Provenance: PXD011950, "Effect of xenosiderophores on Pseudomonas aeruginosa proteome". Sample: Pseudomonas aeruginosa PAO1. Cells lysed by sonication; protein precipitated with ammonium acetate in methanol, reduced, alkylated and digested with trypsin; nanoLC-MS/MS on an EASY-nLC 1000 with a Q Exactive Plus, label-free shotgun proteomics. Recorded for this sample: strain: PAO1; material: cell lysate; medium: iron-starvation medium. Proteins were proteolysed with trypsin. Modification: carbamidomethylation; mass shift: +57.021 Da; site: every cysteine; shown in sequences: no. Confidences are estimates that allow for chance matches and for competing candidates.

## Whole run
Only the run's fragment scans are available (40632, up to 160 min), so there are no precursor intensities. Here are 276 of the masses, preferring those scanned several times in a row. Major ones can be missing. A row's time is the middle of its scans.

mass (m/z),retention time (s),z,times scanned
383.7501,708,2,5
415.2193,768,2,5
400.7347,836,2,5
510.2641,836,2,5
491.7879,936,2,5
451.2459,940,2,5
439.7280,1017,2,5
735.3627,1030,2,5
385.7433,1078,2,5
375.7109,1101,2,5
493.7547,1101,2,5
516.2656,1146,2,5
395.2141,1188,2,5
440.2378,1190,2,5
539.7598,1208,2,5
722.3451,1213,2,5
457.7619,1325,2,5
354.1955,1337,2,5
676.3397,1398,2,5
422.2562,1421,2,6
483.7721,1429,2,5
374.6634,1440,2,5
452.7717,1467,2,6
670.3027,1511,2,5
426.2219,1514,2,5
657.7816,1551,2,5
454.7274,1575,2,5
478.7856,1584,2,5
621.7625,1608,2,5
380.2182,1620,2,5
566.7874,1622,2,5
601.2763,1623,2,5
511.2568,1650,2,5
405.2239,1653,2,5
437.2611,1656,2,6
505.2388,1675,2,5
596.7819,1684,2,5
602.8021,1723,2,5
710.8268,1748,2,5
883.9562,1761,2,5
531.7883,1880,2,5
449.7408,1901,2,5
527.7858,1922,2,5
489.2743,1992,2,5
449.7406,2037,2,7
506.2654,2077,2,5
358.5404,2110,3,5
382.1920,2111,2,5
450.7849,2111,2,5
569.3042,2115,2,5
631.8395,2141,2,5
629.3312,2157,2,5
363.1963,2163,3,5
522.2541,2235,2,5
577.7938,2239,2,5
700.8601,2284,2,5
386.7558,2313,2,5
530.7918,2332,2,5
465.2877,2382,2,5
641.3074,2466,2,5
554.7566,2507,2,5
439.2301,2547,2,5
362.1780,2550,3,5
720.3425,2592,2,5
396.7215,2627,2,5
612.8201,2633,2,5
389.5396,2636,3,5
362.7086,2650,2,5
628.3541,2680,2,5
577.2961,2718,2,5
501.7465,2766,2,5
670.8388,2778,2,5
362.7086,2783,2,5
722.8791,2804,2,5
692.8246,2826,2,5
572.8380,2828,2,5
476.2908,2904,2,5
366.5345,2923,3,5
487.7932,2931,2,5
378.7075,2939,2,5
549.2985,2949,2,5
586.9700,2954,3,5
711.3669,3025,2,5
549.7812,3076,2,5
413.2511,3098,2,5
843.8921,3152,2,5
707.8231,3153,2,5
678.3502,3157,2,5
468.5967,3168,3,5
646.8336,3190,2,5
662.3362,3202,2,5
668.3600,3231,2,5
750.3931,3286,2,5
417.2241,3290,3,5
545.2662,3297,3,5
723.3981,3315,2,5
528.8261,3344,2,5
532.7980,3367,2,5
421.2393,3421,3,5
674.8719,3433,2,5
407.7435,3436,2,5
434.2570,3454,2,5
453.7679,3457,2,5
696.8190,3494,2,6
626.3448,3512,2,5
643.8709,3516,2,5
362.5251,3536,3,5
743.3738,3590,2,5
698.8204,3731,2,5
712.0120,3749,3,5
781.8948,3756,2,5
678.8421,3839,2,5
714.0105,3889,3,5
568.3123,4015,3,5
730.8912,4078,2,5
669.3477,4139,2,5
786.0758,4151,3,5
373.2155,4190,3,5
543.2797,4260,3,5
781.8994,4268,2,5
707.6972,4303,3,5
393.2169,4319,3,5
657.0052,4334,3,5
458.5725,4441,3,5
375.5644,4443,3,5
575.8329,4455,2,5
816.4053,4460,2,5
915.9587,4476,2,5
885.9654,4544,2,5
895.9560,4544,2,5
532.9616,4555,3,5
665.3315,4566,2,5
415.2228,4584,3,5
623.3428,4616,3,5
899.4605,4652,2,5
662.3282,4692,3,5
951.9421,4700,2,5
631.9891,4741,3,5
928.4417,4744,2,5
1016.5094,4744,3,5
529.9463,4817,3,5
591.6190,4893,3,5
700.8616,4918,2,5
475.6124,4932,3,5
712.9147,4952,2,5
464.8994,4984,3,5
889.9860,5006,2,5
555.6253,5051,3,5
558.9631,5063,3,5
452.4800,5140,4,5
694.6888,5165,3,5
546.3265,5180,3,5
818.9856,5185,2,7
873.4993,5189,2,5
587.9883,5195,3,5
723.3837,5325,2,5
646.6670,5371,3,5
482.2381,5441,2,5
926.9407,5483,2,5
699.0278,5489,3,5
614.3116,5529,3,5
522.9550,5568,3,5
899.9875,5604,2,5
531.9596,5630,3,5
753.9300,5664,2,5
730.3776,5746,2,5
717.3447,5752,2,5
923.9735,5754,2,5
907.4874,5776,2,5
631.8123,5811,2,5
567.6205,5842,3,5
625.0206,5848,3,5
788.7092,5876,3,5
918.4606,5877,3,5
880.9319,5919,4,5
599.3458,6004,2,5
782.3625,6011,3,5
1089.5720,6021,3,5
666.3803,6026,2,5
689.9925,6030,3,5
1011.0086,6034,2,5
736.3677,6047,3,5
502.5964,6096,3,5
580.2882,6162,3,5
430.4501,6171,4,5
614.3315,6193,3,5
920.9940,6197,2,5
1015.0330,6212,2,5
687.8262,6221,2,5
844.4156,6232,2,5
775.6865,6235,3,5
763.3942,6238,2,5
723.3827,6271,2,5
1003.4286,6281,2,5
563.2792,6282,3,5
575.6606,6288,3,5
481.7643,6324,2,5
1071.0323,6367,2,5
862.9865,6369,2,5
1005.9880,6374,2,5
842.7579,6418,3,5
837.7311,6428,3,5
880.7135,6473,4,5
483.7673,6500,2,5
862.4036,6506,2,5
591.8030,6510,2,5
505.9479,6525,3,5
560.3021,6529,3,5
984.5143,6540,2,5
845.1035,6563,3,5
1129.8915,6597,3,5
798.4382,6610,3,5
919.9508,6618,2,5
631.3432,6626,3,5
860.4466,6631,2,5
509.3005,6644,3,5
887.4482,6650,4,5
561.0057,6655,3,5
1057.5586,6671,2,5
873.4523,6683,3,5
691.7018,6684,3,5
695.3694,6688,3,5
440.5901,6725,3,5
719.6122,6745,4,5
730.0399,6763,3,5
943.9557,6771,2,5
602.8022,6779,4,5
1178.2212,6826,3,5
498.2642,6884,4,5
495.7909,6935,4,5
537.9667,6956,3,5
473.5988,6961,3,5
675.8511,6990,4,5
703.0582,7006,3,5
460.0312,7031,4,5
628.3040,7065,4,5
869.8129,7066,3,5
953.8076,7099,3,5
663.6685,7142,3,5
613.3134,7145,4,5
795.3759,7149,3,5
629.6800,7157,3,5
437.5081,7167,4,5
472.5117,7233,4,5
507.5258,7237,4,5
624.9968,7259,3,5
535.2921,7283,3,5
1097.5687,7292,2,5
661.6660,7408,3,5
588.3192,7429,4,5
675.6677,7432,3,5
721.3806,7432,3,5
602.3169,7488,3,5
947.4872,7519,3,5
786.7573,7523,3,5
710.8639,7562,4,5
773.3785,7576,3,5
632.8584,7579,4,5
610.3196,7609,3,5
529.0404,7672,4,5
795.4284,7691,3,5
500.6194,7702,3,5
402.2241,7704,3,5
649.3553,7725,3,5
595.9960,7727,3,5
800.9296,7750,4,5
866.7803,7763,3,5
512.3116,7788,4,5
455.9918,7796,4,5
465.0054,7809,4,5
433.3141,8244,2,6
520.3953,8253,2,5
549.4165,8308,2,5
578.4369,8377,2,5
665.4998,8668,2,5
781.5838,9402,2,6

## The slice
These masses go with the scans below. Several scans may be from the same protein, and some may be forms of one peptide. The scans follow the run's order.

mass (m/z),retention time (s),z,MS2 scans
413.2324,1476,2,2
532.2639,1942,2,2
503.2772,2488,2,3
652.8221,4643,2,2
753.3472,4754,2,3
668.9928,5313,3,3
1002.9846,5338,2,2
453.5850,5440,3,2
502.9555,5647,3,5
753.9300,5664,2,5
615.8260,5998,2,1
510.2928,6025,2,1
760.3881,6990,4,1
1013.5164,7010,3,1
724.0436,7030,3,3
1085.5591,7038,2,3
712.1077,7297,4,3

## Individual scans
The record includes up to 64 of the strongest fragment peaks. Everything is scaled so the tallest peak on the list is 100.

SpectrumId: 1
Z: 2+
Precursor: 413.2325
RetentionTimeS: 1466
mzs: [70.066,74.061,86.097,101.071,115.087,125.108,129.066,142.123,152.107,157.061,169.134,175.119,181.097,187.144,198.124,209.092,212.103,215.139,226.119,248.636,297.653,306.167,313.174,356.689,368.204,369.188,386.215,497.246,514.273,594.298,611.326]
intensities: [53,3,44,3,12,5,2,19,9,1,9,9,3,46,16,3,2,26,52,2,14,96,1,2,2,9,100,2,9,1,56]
Interpreted peaks:
- imm(P), 70.066
- imm(T), 74.061
- imm(L/I), 86.097
- imm(Q), 101.071
- y1, 175.119
- a2, 187.144
- int(PQ-CO), 198.124
- int(PN), 212.103
- b2, 215.139
- int(PQ), 226.119
- y5-NH3²⁺, 297.653
- y5²⁺, 306.167
- y6²⁺, 356.689
- y3-H2O, 368.204
- y3-NH3, 369.188
- y3, 386.215
- y4-NH3, 497.246
- y4, 514.273
- y5-NH3, 594.298
- y5, 611.326
Call: LTPQPNR (0.99)

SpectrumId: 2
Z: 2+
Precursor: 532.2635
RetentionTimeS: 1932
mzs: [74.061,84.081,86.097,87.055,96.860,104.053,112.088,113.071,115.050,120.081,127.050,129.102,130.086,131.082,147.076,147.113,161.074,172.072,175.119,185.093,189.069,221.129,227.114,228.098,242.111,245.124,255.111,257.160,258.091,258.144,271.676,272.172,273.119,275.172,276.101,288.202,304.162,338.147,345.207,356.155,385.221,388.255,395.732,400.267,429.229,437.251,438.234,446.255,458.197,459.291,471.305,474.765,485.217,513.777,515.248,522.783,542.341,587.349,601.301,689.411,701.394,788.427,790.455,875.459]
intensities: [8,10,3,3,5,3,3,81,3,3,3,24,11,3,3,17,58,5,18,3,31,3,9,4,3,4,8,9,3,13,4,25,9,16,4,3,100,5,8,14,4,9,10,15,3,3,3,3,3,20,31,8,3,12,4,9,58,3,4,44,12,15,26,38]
Interpreted peaks:
- imm(K-NH3), 84.081
- imm(L/I), 86.097
- imm(N), 87.055
- imm(M), 104.053
- y1-H2O, 129.102
- y1-NH3, 130.086
- y1, 147.113
- a2, 161.074
- b2, 189.069
- y2-H2O, 257.160
- b3-H2O, 258.091
- y2-NH3, 258.144
- y2, 275.172
- b3, 276.101
- y3, 388.255
- y8-H2O²⁺, 429.229
- y8²⁺, 438.234
- y4, 459.291
- y5, 587.349
- y6, 701.394
- y7, 788.427
- y8, 875.459
Call: GMSSNQALQK (0.99)
Likely interfering peptide: GGGTTFAAKPR (2+, m/z 531.79): b2 115.050, b3 172.072, y1 175.119, y2 272.172, b4 273.119, y3 400.267, y4 471.305, y5 542.341, y6 689.411, y7 790.455

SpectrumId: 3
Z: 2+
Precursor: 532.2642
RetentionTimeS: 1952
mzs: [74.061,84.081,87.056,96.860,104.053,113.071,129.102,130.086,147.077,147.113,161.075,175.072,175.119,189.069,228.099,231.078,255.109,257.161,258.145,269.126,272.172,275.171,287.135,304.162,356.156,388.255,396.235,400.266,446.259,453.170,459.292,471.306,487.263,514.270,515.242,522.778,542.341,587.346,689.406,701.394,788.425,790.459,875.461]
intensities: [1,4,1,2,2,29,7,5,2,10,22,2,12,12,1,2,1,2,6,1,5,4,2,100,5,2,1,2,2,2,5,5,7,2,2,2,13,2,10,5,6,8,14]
Same precursor as scan 2 and at about the same time. Recurring here: that scan's y1, y2, y3, y4, y5, y6, y7 and y8.
Interpreted peaks:
- imm(K-NH3), 84.081
- imm(N), 87.056
- imm(M), 104.053
- y1-H2O, 129.102
- y1-NH3, 130.086
- y1, 147.113
- a2, 161.075
- b2, 189.069
- y2-H2O, 257.161
- y2-NH3, 258.145
- y2, 275.171
- y3, 388.255
- y4, 459.292
- y5, 587.346
- y6, 701.394
- y7, 788.425
- y8, 875.461
Call: GMSSNQALQK (0.99)
Likely interfering peptide: GGGTTFAAKPR (2+, m/z 531.79): y1 175.119, y2 272.172, y3 400.266, y4 471.306, y5 542.341, y6 689.406, y7 790.459

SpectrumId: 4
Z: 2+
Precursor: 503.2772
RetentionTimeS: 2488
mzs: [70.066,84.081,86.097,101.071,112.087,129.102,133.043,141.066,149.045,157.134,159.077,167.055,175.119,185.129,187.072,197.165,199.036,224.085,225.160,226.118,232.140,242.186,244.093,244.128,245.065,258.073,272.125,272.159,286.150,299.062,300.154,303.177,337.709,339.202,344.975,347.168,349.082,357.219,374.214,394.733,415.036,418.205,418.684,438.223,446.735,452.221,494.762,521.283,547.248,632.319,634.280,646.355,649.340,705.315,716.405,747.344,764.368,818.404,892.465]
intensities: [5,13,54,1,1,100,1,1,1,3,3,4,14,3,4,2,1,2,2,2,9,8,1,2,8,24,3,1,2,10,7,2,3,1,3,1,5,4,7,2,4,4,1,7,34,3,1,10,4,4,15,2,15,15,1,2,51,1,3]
Interpreted peaks:
- imm(K-NH3), 84.081
- imm(L/I), 86.097
- imm(Q), 101.071
- imm(R-NH3), 112.087
- y1, 175.119
- b2-NH3, 225.160
- b2, 242.186
- int(DQ), 244.093
- int(KD), 244.128
- y2-NH3, 286.150
- y2, 303.177
- b3-H2O, 339.202
- int(QFA), 347.168
- y3, 374.214
- y7-NH3²⁺, 438.223
- y7²⁺, 446.735
- precursor-NH3²⁺, 494.762
- y4, 521.283
- y5-NH3, 632.319
- y5, 649.340
- y6-NH3, 747.344
- y6, 764.368
- y7, 892.465
Call: LKDQFAQR (0.99)

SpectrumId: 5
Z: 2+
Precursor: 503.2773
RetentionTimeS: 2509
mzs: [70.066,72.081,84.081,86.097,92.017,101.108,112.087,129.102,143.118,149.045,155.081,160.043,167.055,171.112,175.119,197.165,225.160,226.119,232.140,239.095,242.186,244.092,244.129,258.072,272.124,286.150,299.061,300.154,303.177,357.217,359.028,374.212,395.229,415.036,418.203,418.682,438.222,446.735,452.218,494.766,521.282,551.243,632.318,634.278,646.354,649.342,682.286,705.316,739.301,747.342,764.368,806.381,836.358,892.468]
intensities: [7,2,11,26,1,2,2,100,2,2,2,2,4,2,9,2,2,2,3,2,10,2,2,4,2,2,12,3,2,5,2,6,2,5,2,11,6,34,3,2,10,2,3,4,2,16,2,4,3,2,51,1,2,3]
Same precursor as scan 4 and at about the same time. Shared peaks include that scan's y1, y2, y3, y4, y5, y6, y7 and y7²⁺.
Interpreted peaks:
- imm(K-NH3), 84.081
- imm(L/I), 86.097
- imm(K), 101.108
- imm(R-NH3), 112.087
- y1, 175.119
- b2-NH3, 225.160
- b2, 242.186
- int(DQ), 244.092
- int(KD), 244.129
- y2-NH3, 286.150
- y2, 303.177
- b3, 357.217
- y3, 374.212
- y7-NH3²⁺, 438.222
- y7²⁺, 446.735
- precursor-NH3²⁺, 494.766
- y4, 521.282
- y5-NH3, 632.318
- y5, 649.342
- y6-NH3, 747.342
- y6, 764.368
- y7, 892.468
Call: LKDQFAQR (0.99)

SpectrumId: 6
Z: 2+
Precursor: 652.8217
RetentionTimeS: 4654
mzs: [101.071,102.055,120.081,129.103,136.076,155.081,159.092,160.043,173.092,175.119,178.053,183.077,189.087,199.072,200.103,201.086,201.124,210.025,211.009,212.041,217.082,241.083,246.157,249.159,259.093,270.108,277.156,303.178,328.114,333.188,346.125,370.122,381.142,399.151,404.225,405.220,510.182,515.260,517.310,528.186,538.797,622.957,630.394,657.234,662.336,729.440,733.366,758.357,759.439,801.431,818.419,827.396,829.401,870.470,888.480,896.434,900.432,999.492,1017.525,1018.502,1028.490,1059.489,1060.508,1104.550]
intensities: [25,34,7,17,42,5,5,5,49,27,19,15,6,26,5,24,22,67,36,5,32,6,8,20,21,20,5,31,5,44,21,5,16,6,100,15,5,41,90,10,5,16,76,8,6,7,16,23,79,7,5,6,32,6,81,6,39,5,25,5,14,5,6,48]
Interpreted peaks:
- a1, 102.055
- a2, 173.092
- y1, 175.119
- b2-H2O, 183.077
- int(SE-CO), 189.087
- int(SE-H2O), 199.072
- b2, 201.086
- int(SE), 217.082
- int(EE-H2O), 241.083
- y2, 246.157
- int(EE), 259.093
- b3-H2O, 270.108
- int(SEE-H2O), 328.114
- y3, 333.188
- int(SEE), 346.125
- b4-H2O, 399.151
- y4, 404.225
- y5, 517.310
- y6, 630.394
- b6-H2O, 657.234
- y7, 759.439
- y8-H2O, 870.470
- y8, 888.480
- y9, 1017.525
- b10, 1059.489
- y10, 1104.550
Call: EASEEELLASAR (0.99)
Likely interfering peptide: LYQAAGWPDQR (2+, m/z 652.82): b2 277.156, y2 303.178, y4 515.260, y6 758.357, y7 829.401, y8 900.432, y9 1028.490

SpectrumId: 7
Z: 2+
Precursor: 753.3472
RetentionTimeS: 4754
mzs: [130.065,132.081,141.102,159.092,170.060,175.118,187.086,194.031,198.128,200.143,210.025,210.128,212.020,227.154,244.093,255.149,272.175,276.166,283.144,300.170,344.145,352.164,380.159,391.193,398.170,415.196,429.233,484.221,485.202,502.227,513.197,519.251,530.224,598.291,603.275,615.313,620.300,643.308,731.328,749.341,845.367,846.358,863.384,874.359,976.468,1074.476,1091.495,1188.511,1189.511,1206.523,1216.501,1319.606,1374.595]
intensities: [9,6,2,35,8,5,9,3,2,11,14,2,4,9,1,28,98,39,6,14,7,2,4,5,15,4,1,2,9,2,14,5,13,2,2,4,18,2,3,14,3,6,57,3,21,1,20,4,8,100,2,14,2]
Interpreted peaks:
- imm(W), 159.092
- y1, 175.118
- int(NE), 244.093
- a2, 272.175
- y2, 276.166
- b2, 300.170
- int(IDD), 344.145
- y3, 391.193
- b3, 415.196
- y4-NH3, 502.227
- y4, 519.251
- b4, 530.224
- y5-NH3, 603.275
- a5, 615.313
- y5, 620.300
- b5, 643.308
- y6-H2O, 731.328
- y6, 749.341
- y7-H2O, 845.367
- y7-NH3, 846.358
- y7, 863.384
- y8, 976.468
- y9-NH3, 1074.476
- y9, 1091.495
- y10-H2O, 1188.511
- y10, 1206.523
- y11, 1319.606
Call: WIDDINETQDTR (0.99)

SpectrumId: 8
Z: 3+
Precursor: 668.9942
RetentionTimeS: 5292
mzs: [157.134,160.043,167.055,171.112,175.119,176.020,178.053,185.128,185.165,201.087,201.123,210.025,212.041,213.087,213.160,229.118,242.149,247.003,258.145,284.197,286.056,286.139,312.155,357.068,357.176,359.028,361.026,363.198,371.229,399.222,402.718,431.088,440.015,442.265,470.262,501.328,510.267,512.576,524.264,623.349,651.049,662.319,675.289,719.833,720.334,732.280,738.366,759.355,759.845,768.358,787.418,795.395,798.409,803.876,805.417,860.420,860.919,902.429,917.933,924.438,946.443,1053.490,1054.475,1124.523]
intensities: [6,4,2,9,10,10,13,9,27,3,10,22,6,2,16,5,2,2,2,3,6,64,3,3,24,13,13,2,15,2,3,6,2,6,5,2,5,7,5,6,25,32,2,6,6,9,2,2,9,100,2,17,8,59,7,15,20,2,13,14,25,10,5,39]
Interpreted peaks:
- int(IA-CO), 157.134
- b2, 171.112
- y1, 175.119
- int(IA), 185.128
- int(DI-CO), 201.123
- int(PD), 213.087
- int(DI), 229.118
- a3, 258.145
- b3, 286.139
- int(GDIA), 357.176
- a4, 371.229
- b4, 399.222
- y7²⁺, 402.718
- a5, 442.265
- b5, 470.262
- y4, 501.328
- y9²⁺, 524.264
- y11²⁺, 662.319
- y12²⁺, 719.833
- y12²⁺+i, 720.334
- int(PDFEQD), 732.280
- y13-H2O²⁺, 759.355
- y13-NH3²⁺, 759.845
- y13²⁺, 768.358
- y14²⁺, 803.876
- y15²⁺, 860.420
- y15²⁺+i, 860.919
- y8-NH3, 902.429
- y16²⁺, 917.933
- y17²⁺, 946.443
Call: LGDIAPDFEQDSSEGRIR (0.99)

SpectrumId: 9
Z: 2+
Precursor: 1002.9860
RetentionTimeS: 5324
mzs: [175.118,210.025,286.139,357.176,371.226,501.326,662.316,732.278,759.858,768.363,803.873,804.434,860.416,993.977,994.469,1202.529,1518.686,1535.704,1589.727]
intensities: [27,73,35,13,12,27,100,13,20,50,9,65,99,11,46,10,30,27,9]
Same neutral mass as scan 8, in a different charge state. The peaks in common include scan 8's b3, y1, y4, y11²⁺, y13²⁺, y14²⁺ and y15²⁺.
Interpreted peaks:
- y1, 175.118
- b3, 286.139
- int(GDIA), 357.176
- y4, 501.326
- y11²⁺, 662.316
- int(PDFEQD), 732.278
- y13²⁺, 768.363
- y14²⁺, 803.873
- y7, 804.434
- y15²⁺, 860.416
- precursor-H2O²⁺, 993.977
- precursor-NH3²⁺, 994.469
- y13-NH3, 1518.686
- y13, 1535.704
- y14-NH3, 1589.727
Call: LGDIAPDFEQDSSEGRIR (0.90)

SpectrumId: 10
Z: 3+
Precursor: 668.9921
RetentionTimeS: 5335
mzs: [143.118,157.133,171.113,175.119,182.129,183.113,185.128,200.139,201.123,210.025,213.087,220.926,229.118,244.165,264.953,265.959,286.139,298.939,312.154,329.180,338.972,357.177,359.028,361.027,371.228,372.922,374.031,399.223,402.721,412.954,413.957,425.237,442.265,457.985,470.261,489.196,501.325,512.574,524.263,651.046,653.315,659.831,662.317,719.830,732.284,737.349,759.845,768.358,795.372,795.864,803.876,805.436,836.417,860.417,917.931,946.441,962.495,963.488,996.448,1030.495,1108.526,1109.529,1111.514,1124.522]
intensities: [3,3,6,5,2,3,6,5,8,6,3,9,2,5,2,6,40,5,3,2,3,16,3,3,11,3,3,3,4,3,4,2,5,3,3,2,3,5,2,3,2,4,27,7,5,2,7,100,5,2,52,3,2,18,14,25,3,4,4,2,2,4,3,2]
Same neutral mass as scan 9, at another charge and at about the same time. Recurring here: that scan's b3, y1, y4, y11²⁺, y13²⁺, y14²⁺ and y15²⁺.
Interpreted peaks:
- a2, 143.118
- int(IA-CO), 157.133
- b2, 171.113
- y1, 175.119
- int(IA), 185.128
- int(DI-CO), 201.123
- int(PD), 213.087
- int(DI), 229.118
- b3, 286.139
- int(GDIA), 357.177
- a4, 371.228
- b4, 399.223
- y7²⁺, 402.721
- a5, 442.265
- b5, 470.261
- int(PDFE), 489.196
- y4, 501.325
- y9²⁺, 524.263
- y11-H2O²⁺, 653.315
- y11²⁺, 662.317
- y12²⁺, 719.830
- int(PDFEQD), 732.284
- y13-NH3²⁺, 759.845
- y13²⁺, 768.358
- y14²⁺, 803.876
- y15²⁺, 860.417
- y16²⁺, 917.931
- y17²⁺, 946.441
- y9-NH3, 1030.495
Call: LGDIAPDFEQDSSEGRIR (0.99)

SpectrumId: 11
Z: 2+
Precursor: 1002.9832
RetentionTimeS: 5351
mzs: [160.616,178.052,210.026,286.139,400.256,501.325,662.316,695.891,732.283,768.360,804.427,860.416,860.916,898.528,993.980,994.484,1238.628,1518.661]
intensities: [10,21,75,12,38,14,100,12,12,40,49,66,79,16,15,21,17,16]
The same neutral mass as scan 10, at another charge and at about the same time. The peaks in common include that scan's b3, y4, y11²⁺, y13²⁺ and y15²⁺.
Interpreted peaks:
- b3, 286.139
- y4, 501.325
- y11²⁺, 662.316
- int(PDFEQD), 732.283
- y13²⁺, 768.360
- y7, 804.427
- y15²⁺, 860.416
- y15²⁺+i, 860.916
- precursor-H2O²⁺, 993.980
- precursor-H2O²⁺+i, 994.484
Call: LGDIAPDFEQDSSEGRIR (0.90)

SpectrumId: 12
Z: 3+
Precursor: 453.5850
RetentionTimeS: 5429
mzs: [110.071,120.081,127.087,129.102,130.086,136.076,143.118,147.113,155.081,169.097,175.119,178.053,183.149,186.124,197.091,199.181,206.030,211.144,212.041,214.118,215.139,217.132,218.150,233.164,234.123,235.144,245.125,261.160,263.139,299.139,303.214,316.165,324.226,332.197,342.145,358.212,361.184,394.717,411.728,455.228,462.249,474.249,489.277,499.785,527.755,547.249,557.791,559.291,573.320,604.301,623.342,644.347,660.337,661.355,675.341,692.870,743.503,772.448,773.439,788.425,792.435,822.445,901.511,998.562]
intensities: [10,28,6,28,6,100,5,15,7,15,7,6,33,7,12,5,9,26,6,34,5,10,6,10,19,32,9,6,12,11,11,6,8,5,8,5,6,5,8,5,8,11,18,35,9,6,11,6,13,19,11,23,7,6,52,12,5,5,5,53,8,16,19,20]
Interpreted peaks:
- imm(F), 120.081
- y1-H2O, 129.102
- y1-NH3, 130.086
- y1, 147.113
- a2, 186.124
- b2-NH3, 197.091
- b2, 214.118
- y2, 303.214
- int(PII), 324.226
- int(FPI), 358.212
- b3, 361.184
- y7²⁺, 394.717
- y4, 489.277
- y9²⁺, 499.785
- y10²⁺, 573.320
- y5, 604.301
- y6, 675.341
- y7, 788.425
- y8, 901.511
- y9, 998.562
Call: VNFPIIADADRK (0.99)

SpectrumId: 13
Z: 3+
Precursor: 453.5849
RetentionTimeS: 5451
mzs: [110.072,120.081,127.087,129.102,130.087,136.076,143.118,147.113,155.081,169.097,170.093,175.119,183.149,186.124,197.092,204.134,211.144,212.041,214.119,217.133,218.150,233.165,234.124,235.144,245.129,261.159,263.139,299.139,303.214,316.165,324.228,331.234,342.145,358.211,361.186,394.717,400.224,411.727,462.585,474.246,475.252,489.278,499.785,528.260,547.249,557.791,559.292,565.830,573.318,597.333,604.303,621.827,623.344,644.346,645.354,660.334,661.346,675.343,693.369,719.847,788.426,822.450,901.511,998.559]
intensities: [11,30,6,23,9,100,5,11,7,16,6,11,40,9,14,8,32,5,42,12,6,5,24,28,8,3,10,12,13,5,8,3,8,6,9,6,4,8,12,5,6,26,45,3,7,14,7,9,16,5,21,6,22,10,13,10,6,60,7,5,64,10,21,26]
Same precursor as scan 12 and at about the same time. The peaks in common include scan 12's y5, y6, y7, y7²⁺, y8, y9, y9²⁺ and y10²⁺.
Interpreted peaks:
- imm(F), 120.081
- y1-H2O, 129.102
- y1-NH3, 130.087
- y1, 147.113
- int(PI-CO), 183.149
- a2, 186.124
- b2-NH3, 197.092
- int(PI), 211.144
- b2, 214.119
- int(FP-CO), 217.133
- int(FP), 245.129
- y2, 303.214
- int(PII), 324.228
- int(FPI), 358.211
- b3, 361.186
- y7²⁺, 394.717
- y4, 489.278
- y9²⁺, 499.785
- y10²⁺, 573.318
- y5, 604.303
- y11-NH3²⁺, 621.827
- y6, 675.343
- y7, 788.426
- y8, 901.511
- y9, 998.559
Call: VNFPIIADADRK (0.99)

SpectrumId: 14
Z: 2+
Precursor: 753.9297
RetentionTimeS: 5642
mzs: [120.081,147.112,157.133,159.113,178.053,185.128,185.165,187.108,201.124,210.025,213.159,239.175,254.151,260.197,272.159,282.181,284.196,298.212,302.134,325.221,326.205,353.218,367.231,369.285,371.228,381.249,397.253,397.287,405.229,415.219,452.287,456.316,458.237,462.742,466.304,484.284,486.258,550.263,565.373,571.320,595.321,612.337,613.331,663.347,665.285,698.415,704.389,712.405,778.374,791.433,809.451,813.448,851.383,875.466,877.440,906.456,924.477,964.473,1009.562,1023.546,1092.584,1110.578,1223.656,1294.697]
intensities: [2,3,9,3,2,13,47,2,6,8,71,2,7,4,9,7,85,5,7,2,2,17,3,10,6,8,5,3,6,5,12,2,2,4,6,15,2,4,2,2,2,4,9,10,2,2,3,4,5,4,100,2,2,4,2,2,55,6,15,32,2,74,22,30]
Interpreted peaks:
- y1, 147.112
- int(LA-CO), 157.133
- int(SV-CO), 159.113
- int(LA), 185.128
- a2, 185.165
- int(SV), 187.108
- int(LS), 201.124
- b2, 213.159
- int(ALS-H2O), 254.151
- y2, 260.197
- int(ALS), 272.159
- b3, 284.196
- int(LAL), 298.212
- int(SVD), 302.134
- int(ALSV), 371.228
- y3, 397.253
- y7²⁺, 405.229
- int(LSVD), 415.219
- y8²⁺, 462.742
- b5-H2O, 466.304
- y4, 484.284
- int(PVESH), 550.263
- b6-H2O, 565.373
- y5-H2O, 595.321
- y11²⁺, 612.337
- y5, 613.331
- int(PVESHL), 663.347
- b7, 698.415
- y13²⁺, 704.389
- y6, 712.405
- y7-H2O, 791.433
- y7, 809.451
- y8, 924.477
- y9, 1023.546
- b11-H2O, 1092.584
- y10, 1110.578
- y11, 1223.656
- y12, 1294.697
Call: VLALSVDPVESHLK (0.99)

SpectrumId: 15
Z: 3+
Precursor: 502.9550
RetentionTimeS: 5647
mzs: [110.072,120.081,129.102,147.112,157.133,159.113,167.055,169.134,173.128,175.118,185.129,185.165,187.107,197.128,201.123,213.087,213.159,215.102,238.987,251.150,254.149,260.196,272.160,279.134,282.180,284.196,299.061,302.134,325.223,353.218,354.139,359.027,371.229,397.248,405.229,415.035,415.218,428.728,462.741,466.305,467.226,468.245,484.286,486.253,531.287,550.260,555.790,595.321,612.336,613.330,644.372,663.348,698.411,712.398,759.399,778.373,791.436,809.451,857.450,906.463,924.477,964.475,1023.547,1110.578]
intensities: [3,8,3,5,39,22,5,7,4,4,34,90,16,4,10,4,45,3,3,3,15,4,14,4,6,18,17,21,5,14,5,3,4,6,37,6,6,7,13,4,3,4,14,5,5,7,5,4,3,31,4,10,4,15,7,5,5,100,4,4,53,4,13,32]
Same neutral mass as scan 14, in a different charge state and at about the same time. Recurring here: that scan's y6, y7, y7²⁺, y8, y8²⁺, y9, y10 and y11²⁺.
Interpreted peaks:
- imm(H), 110.072
- y1-H2O, 129.102
- y1, 147.112
- int(LA-CO), 157.133
- int(SV-CO), 159.113
- int(PV-CO), 169.134
- int(LS-CO), 173.128
- int(LA), 185.129
- a2, 185.165
- int(SV), 187.107
- int(PV), 197.128
- int(LS), 201.123
- int(DP), 213.087
- b2, 213.159
- int(VD), 215.102
- int(HL), 251.150
- int(ALS-H2O), 254.149
- y2, 260.196
- int(ALS), 272.160
- b3, 284.196
- int(SVD), 302.134
- int(ESH), 354.139
- int(ALSV), 371.229
- y7²⁺, 405.229
- int(LSVD), 415.218
- y8²⁺, 462.741
- b5-H2O, 466.305
- int(ESHL), 467.226
- y4, 484.286
- int(PVESH), 550.260
- y10²⁺, 555.790
- y5-H2O, 595.321
- y11²⁺, 612.336
- y5, 613.330
- int(PVESHL), 663.348
- b7, 698.411
- y6, 712.398
- y7-H2O, 791.436
- y7, 809.451
- y8-H2O, 906.463
- y8, 924.477
- y9, 1023.547
- y10, 1110.578
Call: VLALSVDPVESHLK (0.99)

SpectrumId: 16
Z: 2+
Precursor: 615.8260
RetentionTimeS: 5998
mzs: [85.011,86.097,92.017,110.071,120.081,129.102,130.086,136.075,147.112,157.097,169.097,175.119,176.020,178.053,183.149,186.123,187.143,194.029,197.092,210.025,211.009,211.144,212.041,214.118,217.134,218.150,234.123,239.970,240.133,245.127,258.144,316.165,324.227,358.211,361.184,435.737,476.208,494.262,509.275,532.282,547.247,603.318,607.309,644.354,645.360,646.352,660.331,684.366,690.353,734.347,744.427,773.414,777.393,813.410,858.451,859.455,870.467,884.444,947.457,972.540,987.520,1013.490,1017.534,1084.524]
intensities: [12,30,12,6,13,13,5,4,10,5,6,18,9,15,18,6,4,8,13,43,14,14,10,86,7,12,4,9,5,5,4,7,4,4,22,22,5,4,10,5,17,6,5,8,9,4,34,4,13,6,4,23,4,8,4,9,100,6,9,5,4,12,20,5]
Relative to scan 13, this peptide measures about 128.10 Da lighter. Recurring here: that scan's b2 and b3. Shifted by that mass: scan 13's y2 to 175.119 (y1 here), y5 to 476.208 (y4 here), y6 to 547.247 (y5 here), y7 to 660.331 (y6 here), y8 to 773.414 (y7 here).
Interpreted peaks:
- imm(L/I), 86.097
- imm(F), 120.081
- y1, 175.119
- int(PI-CO), 183.149
- a2, 186.123
- b2-NH3, 197.092
- int(PI), 211.144
- b2, 214.118
- int(FP-CO), 217.134
- int(FP), 245.127
- int(PII), 324.227
- int(FPI), 358.211
- b3, 361.184
- y8²⁺, 435.737
- y4, 476.208
- y9²⁺, 509.275
- y5, 547.247
- precursor-NH3²⁺, 607.309
- y6, 660.331
- y7, 773.414
- b8, 870.467
- y9, 1017.534
Call: VNFPIIADADR (0.99)

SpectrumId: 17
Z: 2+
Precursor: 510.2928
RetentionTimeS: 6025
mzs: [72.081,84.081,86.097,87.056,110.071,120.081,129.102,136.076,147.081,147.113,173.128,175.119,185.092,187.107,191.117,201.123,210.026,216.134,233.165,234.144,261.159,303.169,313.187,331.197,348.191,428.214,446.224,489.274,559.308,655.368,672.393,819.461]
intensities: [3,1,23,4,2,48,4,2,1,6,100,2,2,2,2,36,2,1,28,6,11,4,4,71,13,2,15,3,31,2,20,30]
Interpreted peaks:
- imm(K-NH3), 84.081
- imm(L/I), 86.097
- imm(F), 120.081
- y1-H2O, 129.102
- y1, 147.113
- a2, 173.128
- int(PS), 185.092
- b2, 201.123
- y2-H2O, 216.134
- int(LF-CO), 233.165
- y2, 234.144
- int(LF), 261.159
- y3-H2O, 313.187
- y3, 331.197
- b3, 348.191
- y4-H2O, 428.214
- y4, 446.224
- y5, 559.308
- y6-NH3, 655.368
- y6, 672.393
- y7, 819.461
Call: SLFIIDPSK (0.99)

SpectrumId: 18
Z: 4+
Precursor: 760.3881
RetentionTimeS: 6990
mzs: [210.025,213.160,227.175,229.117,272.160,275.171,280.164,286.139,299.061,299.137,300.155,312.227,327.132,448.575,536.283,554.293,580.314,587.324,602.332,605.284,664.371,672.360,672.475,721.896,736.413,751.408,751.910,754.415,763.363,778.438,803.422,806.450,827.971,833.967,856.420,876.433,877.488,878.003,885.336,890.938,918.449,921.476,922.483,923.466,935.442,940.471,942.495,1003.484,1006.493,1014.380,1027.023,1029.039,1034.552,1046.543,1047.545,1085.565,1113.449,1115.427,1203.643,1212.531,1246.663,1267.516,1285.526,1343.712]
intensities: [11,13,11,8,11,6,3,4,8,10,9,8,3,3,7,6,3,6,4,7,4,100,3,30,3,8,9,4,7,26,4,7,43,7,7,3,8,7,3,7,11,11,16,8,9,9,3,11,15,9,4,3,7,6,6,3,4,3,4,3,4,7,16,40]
Interpreted peaks:
- int(VI), 213.160
- int(EV), 229.117
- b3, 272.160
- int(VVI), 312.227
- y11³⁺, 448.575
- b6-H2O, 536.283
- b6, 554.293
- y9²⁺, 580.314
- y11²⁺, 672.360
- y12²⁺, 721.896
- y13²⁺, 778.438
- y6, 803.422
- y14²⁺, 827.971
- y7, 918.449
- y8, 1046.543
- y8+i, 1047.545
- y19²⁺, 1085.565
- y10, 1246.663
- b12-H2O, 1267.516
- b12, 1285.526
- y11, 1343.712
Call: VATPANWEDGDEVVIVPSLKDEEEIKR (0.99)

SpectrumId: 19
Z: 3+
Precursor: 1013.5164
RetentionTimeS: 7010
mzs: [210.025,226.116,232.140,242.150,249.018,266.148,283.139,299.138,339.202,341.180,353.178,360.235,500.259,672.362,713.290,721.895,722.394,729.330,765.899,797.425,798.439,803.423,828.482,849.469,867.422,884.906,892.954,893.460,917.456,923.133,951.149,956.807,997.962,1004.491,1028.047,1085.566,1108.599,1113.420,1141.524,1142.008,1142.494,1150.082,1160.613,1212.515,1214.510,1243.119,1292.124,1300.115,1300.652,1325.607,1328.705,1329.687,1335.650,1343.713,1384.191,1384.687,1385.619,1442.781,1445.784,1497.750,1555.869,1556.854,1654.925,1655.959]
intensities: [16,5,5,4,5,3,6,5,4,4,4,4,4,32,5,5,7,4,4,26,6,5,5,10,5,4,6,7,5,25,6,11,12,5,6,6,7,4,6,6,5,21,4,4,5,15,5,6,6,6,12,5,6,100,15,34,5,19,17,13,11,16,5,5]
Same neutral mass as scan 18, at another charge and at about the same time. Recurring here: scan 18's y6, y11, y11²⁺, y12²⁺ and y19²⁺.
Interpreted peaks:
- int(PAN), 283.139
- int(ATPA), 341.180
- y11²⁺, 672.362
- int(PANWED), 713.290
- y12²⁺, 721.895
- y12²⁺+i, 722.394
- y6, 803.423
- y24³⁺, 923.133
- y25³⁺, 956.807
- y18²⁺, 1028.047
- y19²⁺, 1085.566
- y20²⁺, 1150.082
- y21²⁺, 1243.119
- y23²⁺, 1335.650
- y11, 1343.713
- y24²⁺, 1384.191
- y24²⁺+i, 1384.687
- y12, 1442.781
- y13, 1555.869
- y14, 1654.925
Call: VATPANWEDGDEVVIVPSLKDEEEIKR (0.90)

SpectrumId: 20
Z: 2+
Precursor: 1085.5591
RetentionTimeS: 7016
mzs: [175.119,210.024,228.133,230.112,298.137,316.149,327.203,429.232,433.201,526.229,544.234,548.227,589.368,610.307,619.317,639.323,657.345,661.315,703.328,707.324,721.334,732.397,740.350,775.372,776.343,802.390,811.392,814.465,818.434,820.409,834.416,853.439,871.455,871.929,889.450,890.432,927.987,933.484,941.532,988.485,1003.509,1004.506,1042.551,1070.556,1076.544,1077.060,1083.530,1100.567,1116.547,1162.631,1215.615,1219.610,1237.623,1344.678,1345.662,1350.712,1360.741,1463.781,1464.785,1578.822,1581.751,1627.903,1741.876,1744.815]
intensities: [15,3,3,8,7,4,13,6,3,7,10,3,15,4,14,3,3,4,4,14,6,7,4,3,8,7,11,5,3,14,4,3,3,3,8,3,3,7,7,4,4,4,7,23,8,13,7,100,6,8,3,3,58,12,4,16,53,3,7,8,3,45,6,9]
Interpreted peaks:
- y1, 175.119
- b3-H2O, 298.137
- b3, 316.149
- b4, 429.232
- y5, 589.368
- y11-H2O²⁺, 610.307
- y11²⁺, 619.317
- b6, 707.324
- y13²⁺, 732.397
- b7-H2O, 802.390
- y7, 818.434
- b7, 820.409
- y15²⁺, 871.455
- b16-H2O²⁺, 889.450
- y16²⁺, 927.987
- b8, 933.484
- y9, 1003.509
- y9+i, 1004.506
- a9, 1042.551
- b9, 1070.556
- precursor-H2O²⁺, 1076.544
- precursor-NH3²⁺, 1077.060
- y10-NH3, 1083.530
- y10, 1100.567
- y11-H2O, 1219.610
- y11, 1237.623
- y12, 1350.712
- y13, 1463.781
- y14, 1578.822
- b14, 1581.751
- y15, 1741.876
Call: VSELYDLIHPNANDTLTVR (0.99)
Likely interfering peptide: TQGQEPGLPTPVIITVYSDR (2+, m/z 1086.07): b2 230.112, b5 544.234, y6 740.350, b8 811.392, y7 853.439, y12 1360.741, y15 1627.903

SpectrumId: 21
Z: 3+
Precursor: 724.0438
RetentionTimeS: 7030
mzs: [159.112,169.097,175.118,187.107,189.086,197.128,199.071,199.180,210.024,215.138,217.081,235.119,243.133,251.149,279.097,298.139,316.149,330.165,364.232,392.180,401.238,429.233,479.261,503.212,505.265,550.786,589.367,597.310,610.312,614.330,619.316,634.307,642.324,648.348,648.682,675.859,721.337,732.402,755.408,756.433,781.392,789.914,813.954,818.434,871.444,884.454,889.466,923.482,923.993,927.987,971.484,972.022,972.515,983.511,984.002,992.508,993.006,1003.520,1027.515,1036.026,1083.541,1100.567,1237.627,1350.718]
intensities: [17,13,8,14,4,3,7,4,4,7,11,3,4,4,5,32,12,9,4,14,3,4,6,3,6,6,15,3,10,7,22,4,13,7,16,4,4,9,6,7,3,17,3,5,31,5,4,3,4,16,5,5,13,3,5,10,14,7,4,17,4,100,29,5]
The same neutral mass as scan 20, in a different charge state and at about the same time. Shared peaks include scan 20's y9, y10, y11, y11²⁺, y12, y13²⁺, y15²⁺ and y16²⁺.
Interpreted peaks:
- a2, 159.112
- b2-H2O, 169.097
- y1, 175.118
- b2, 187.107
- int(SE-CO), 189.086
- int(TL-H2O), 197.128
- int(SE-H2O), 199.071
- int(TL), 215.138
- int(SE), 217.081
- int(HP), 235.119
- int(EL), 243.133
- int(IH), 251.149
- int(YD), 279.097
- b3-H2O, 298.139
- b3, 316.149
- int(SEL), 330.165
- int(LIH), 364.232
- int(LYD), 392.180
- a4, 401.238
- b4, 429.233
- int(DLIH), 479.261
- int(LYDL), 505.265
- y10²⁺, 550.786
- y5, 589.367
- y11-H2O²⁺, 610.312
- y11²⁺, 619.316
- y12²⁺, 675.859
- y13²⁺, 732.402
- y14²⁺, 789.914
- y7, 818.434
- y15²⁺, 871.444
- y8, 889.466
- y16²⁺, 927.987
- y17-H2O²⁺, 983.511
- y17-NH3²⁺, 984.002
- y17²⁺, 992.508
- y17²⁺+i, 993.006
- y9, 1003.520
- y18-NH3²⁺, 1027.515
- y18²⁺, 1036.026
- y10-NH3, 1083.541
- y10, 1100.567
- y11, 1237.627
- y12, 1350.718
Call: VSELYDLIHPNANDTLTVR (0.99)

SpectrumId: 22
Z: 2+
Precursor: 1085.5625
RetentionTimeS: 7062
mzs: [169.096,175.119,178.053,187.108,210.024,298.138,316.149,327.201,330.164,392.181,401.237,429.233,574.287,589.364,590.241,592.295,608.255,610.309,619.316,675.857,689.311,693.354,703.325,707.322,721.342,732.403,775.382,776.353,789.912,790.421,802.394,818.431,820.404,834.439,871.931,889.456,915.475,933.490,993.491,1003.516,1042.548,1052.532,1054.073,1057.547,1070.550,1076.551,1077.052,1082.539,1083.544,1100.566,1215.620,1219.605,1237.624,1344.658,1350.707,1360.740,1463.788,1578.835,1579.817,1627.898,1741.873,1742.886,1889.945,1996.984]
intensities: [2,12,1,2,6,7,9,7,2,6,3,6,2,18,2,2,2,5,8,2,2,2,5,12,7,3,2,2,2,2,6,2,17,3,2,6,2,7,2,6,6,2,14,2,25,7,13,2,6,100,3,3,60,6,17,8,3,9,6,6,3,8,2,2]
The same neutral mass as scan 21, in a different charge state. Recurring here: that scan's y9, y10, y11, y11²⁺, y12, y12²⁺, y13²⁺ and y14²⁺.
Interpreted peaks:
- b2-H2O, 169.096
- y1, 175.119
- b2, 187.108
- b3-H2O, 298.138
- b3, 316.149
- int(SEL), 330.164
- int(LYD), 392.181
- a4, 401.237
- b4, 429.233
- b5-H2O, 574.287
- y5, 589.364
- b5, 592.295
- y11-H2O²⁺, 610.309
- y11²⁺, 619.316
- y12²⁺, 675.857
- b6-H2O, 689.311
- b6, 707.322
- y13²⁺, 732.403
- y14²⁺, 789.912
- y14²⁺+i, 790.421
- b7-H2O, 802.394
- y7, 818.431
- b7, 820.404
- b8-H2O, 915.475
- b8, 933.490
- y9, 1003.516
- a9, 1042.548
- b9-H2O, 1052.532
- b9, 1070.550
- precursor-H2O²⁺, 1076.551
- precursor-NH3²⁺, 1077.052
- y10-NH3, 1083.544
- y10, 1100.566
- y11-H2O, 1219.605
- y11, 1237.624
- y12, 1350.707
- y13, 1463.788
- y15, 1741.873
Call: VSELYDLIHPNANDTLTVR (0.99)

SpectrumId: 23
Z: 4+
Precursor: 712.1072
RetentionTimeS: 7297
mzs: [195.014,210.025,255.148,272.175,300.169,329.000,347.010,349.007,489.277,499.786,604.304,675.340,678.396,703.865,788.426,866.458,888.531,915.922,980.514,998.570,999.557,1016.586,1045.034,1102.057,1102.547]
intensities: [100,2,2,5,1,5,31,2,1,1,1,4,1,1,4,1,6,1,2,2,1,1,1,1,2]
Compared with scan 12, the neutral mass is about 1486.67 Da heavier. The peaks in common include that scan's y4, y5, y6, y7, y9 and y9²⁺.
Interpreted peaks:
- a2, 272.175
- b2, 300.169
- y4, 489.277
- y9²⁺, 499.786
- y5, 604.304
- y6, 675.340
- y7, 788.426
- b15-NH3²⁺, 915.922
- y17²⁺, 980.514
- y9, 998.570
- y18²⁺, 1045.034
- y19²⁺, 1102.057
Call: WIDDINETQDTRVNFPIIADADRK (0.90)

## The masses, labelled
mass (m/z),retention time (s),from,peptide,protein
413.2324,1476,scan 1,LTPQPNR,Probable antioxidant protein (Q9HYF6)
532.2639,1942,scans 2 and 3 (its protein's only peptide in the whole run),GMSSNQALQK,truB (rests on one peptide)
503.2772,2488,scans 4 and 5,LKDQFAQR,Probable antioxidant protein (Q9HYF6)
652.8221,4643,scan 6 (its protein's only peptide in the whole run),EASEEELLASAR,hutI (rests on one peptide)
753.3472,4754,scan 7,WIDDINETQDTR,Probable antioxidant protein (Q9HYF6)
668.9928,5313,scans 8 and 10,LGDIAPDFEQDSSEGRIR,Probable antioxidant protein (Q9HYF6)
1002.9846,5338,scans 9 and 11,LGDIAPDFEQDSSEGRIR,Probable antioxidant protein (Q9HYF6)
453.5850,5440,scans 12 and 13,VNFPIIADADRK,Probable antioxidant protein (Q9HYF6)
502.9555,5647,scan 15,VLALSVDPVESHLK,Probable antioxidant protein (Q9HYF6)
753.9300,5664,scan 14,VLALSVDPVESHLK,Probable antioxidant protein (Q9HYF6)
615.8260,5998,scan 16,VNFPIIADADR,Probable antioxidant protein (Q9HYF6)
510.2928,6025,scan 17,SLFIIDPSK,Probable antioxidant protein (Q9HYF6)
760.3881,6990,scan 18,VATPANWEDGDEVVIVPSLKDEEEIKR,Probable antioxidant protein (Q9HYF6)
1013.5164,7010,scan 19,VATPANWEDGDEVVIVPSLKDEEEIKR,Probable antioxidant protein (Q9HYF6)
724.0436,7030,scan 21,VSELYDLIHPNANDTLTVR,Probable antioxidant protein (Q9HYF6)
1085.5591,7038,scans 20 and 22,VSELYDLIHPNANDTLTVR,Probable antioxidant protein (Q9HYF6)
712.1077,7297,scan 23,WIDDINETQDTRVNFPIIADADRK,Probable antioxidant protein (Q9HYF6)

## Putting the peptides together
- Scans 1, 4, 5, 7, 8, 9, 10, 11, 12, 13, 14, 15, 16, 17, 18, 19, 20, 21, 22 and 23: 11 peptides of Probable antioxidant protein (PA3450, Q9HYF6). These scans cover residues 5-22, 55-62, 66-131, 165-191 and 206-212 of its 212 residues.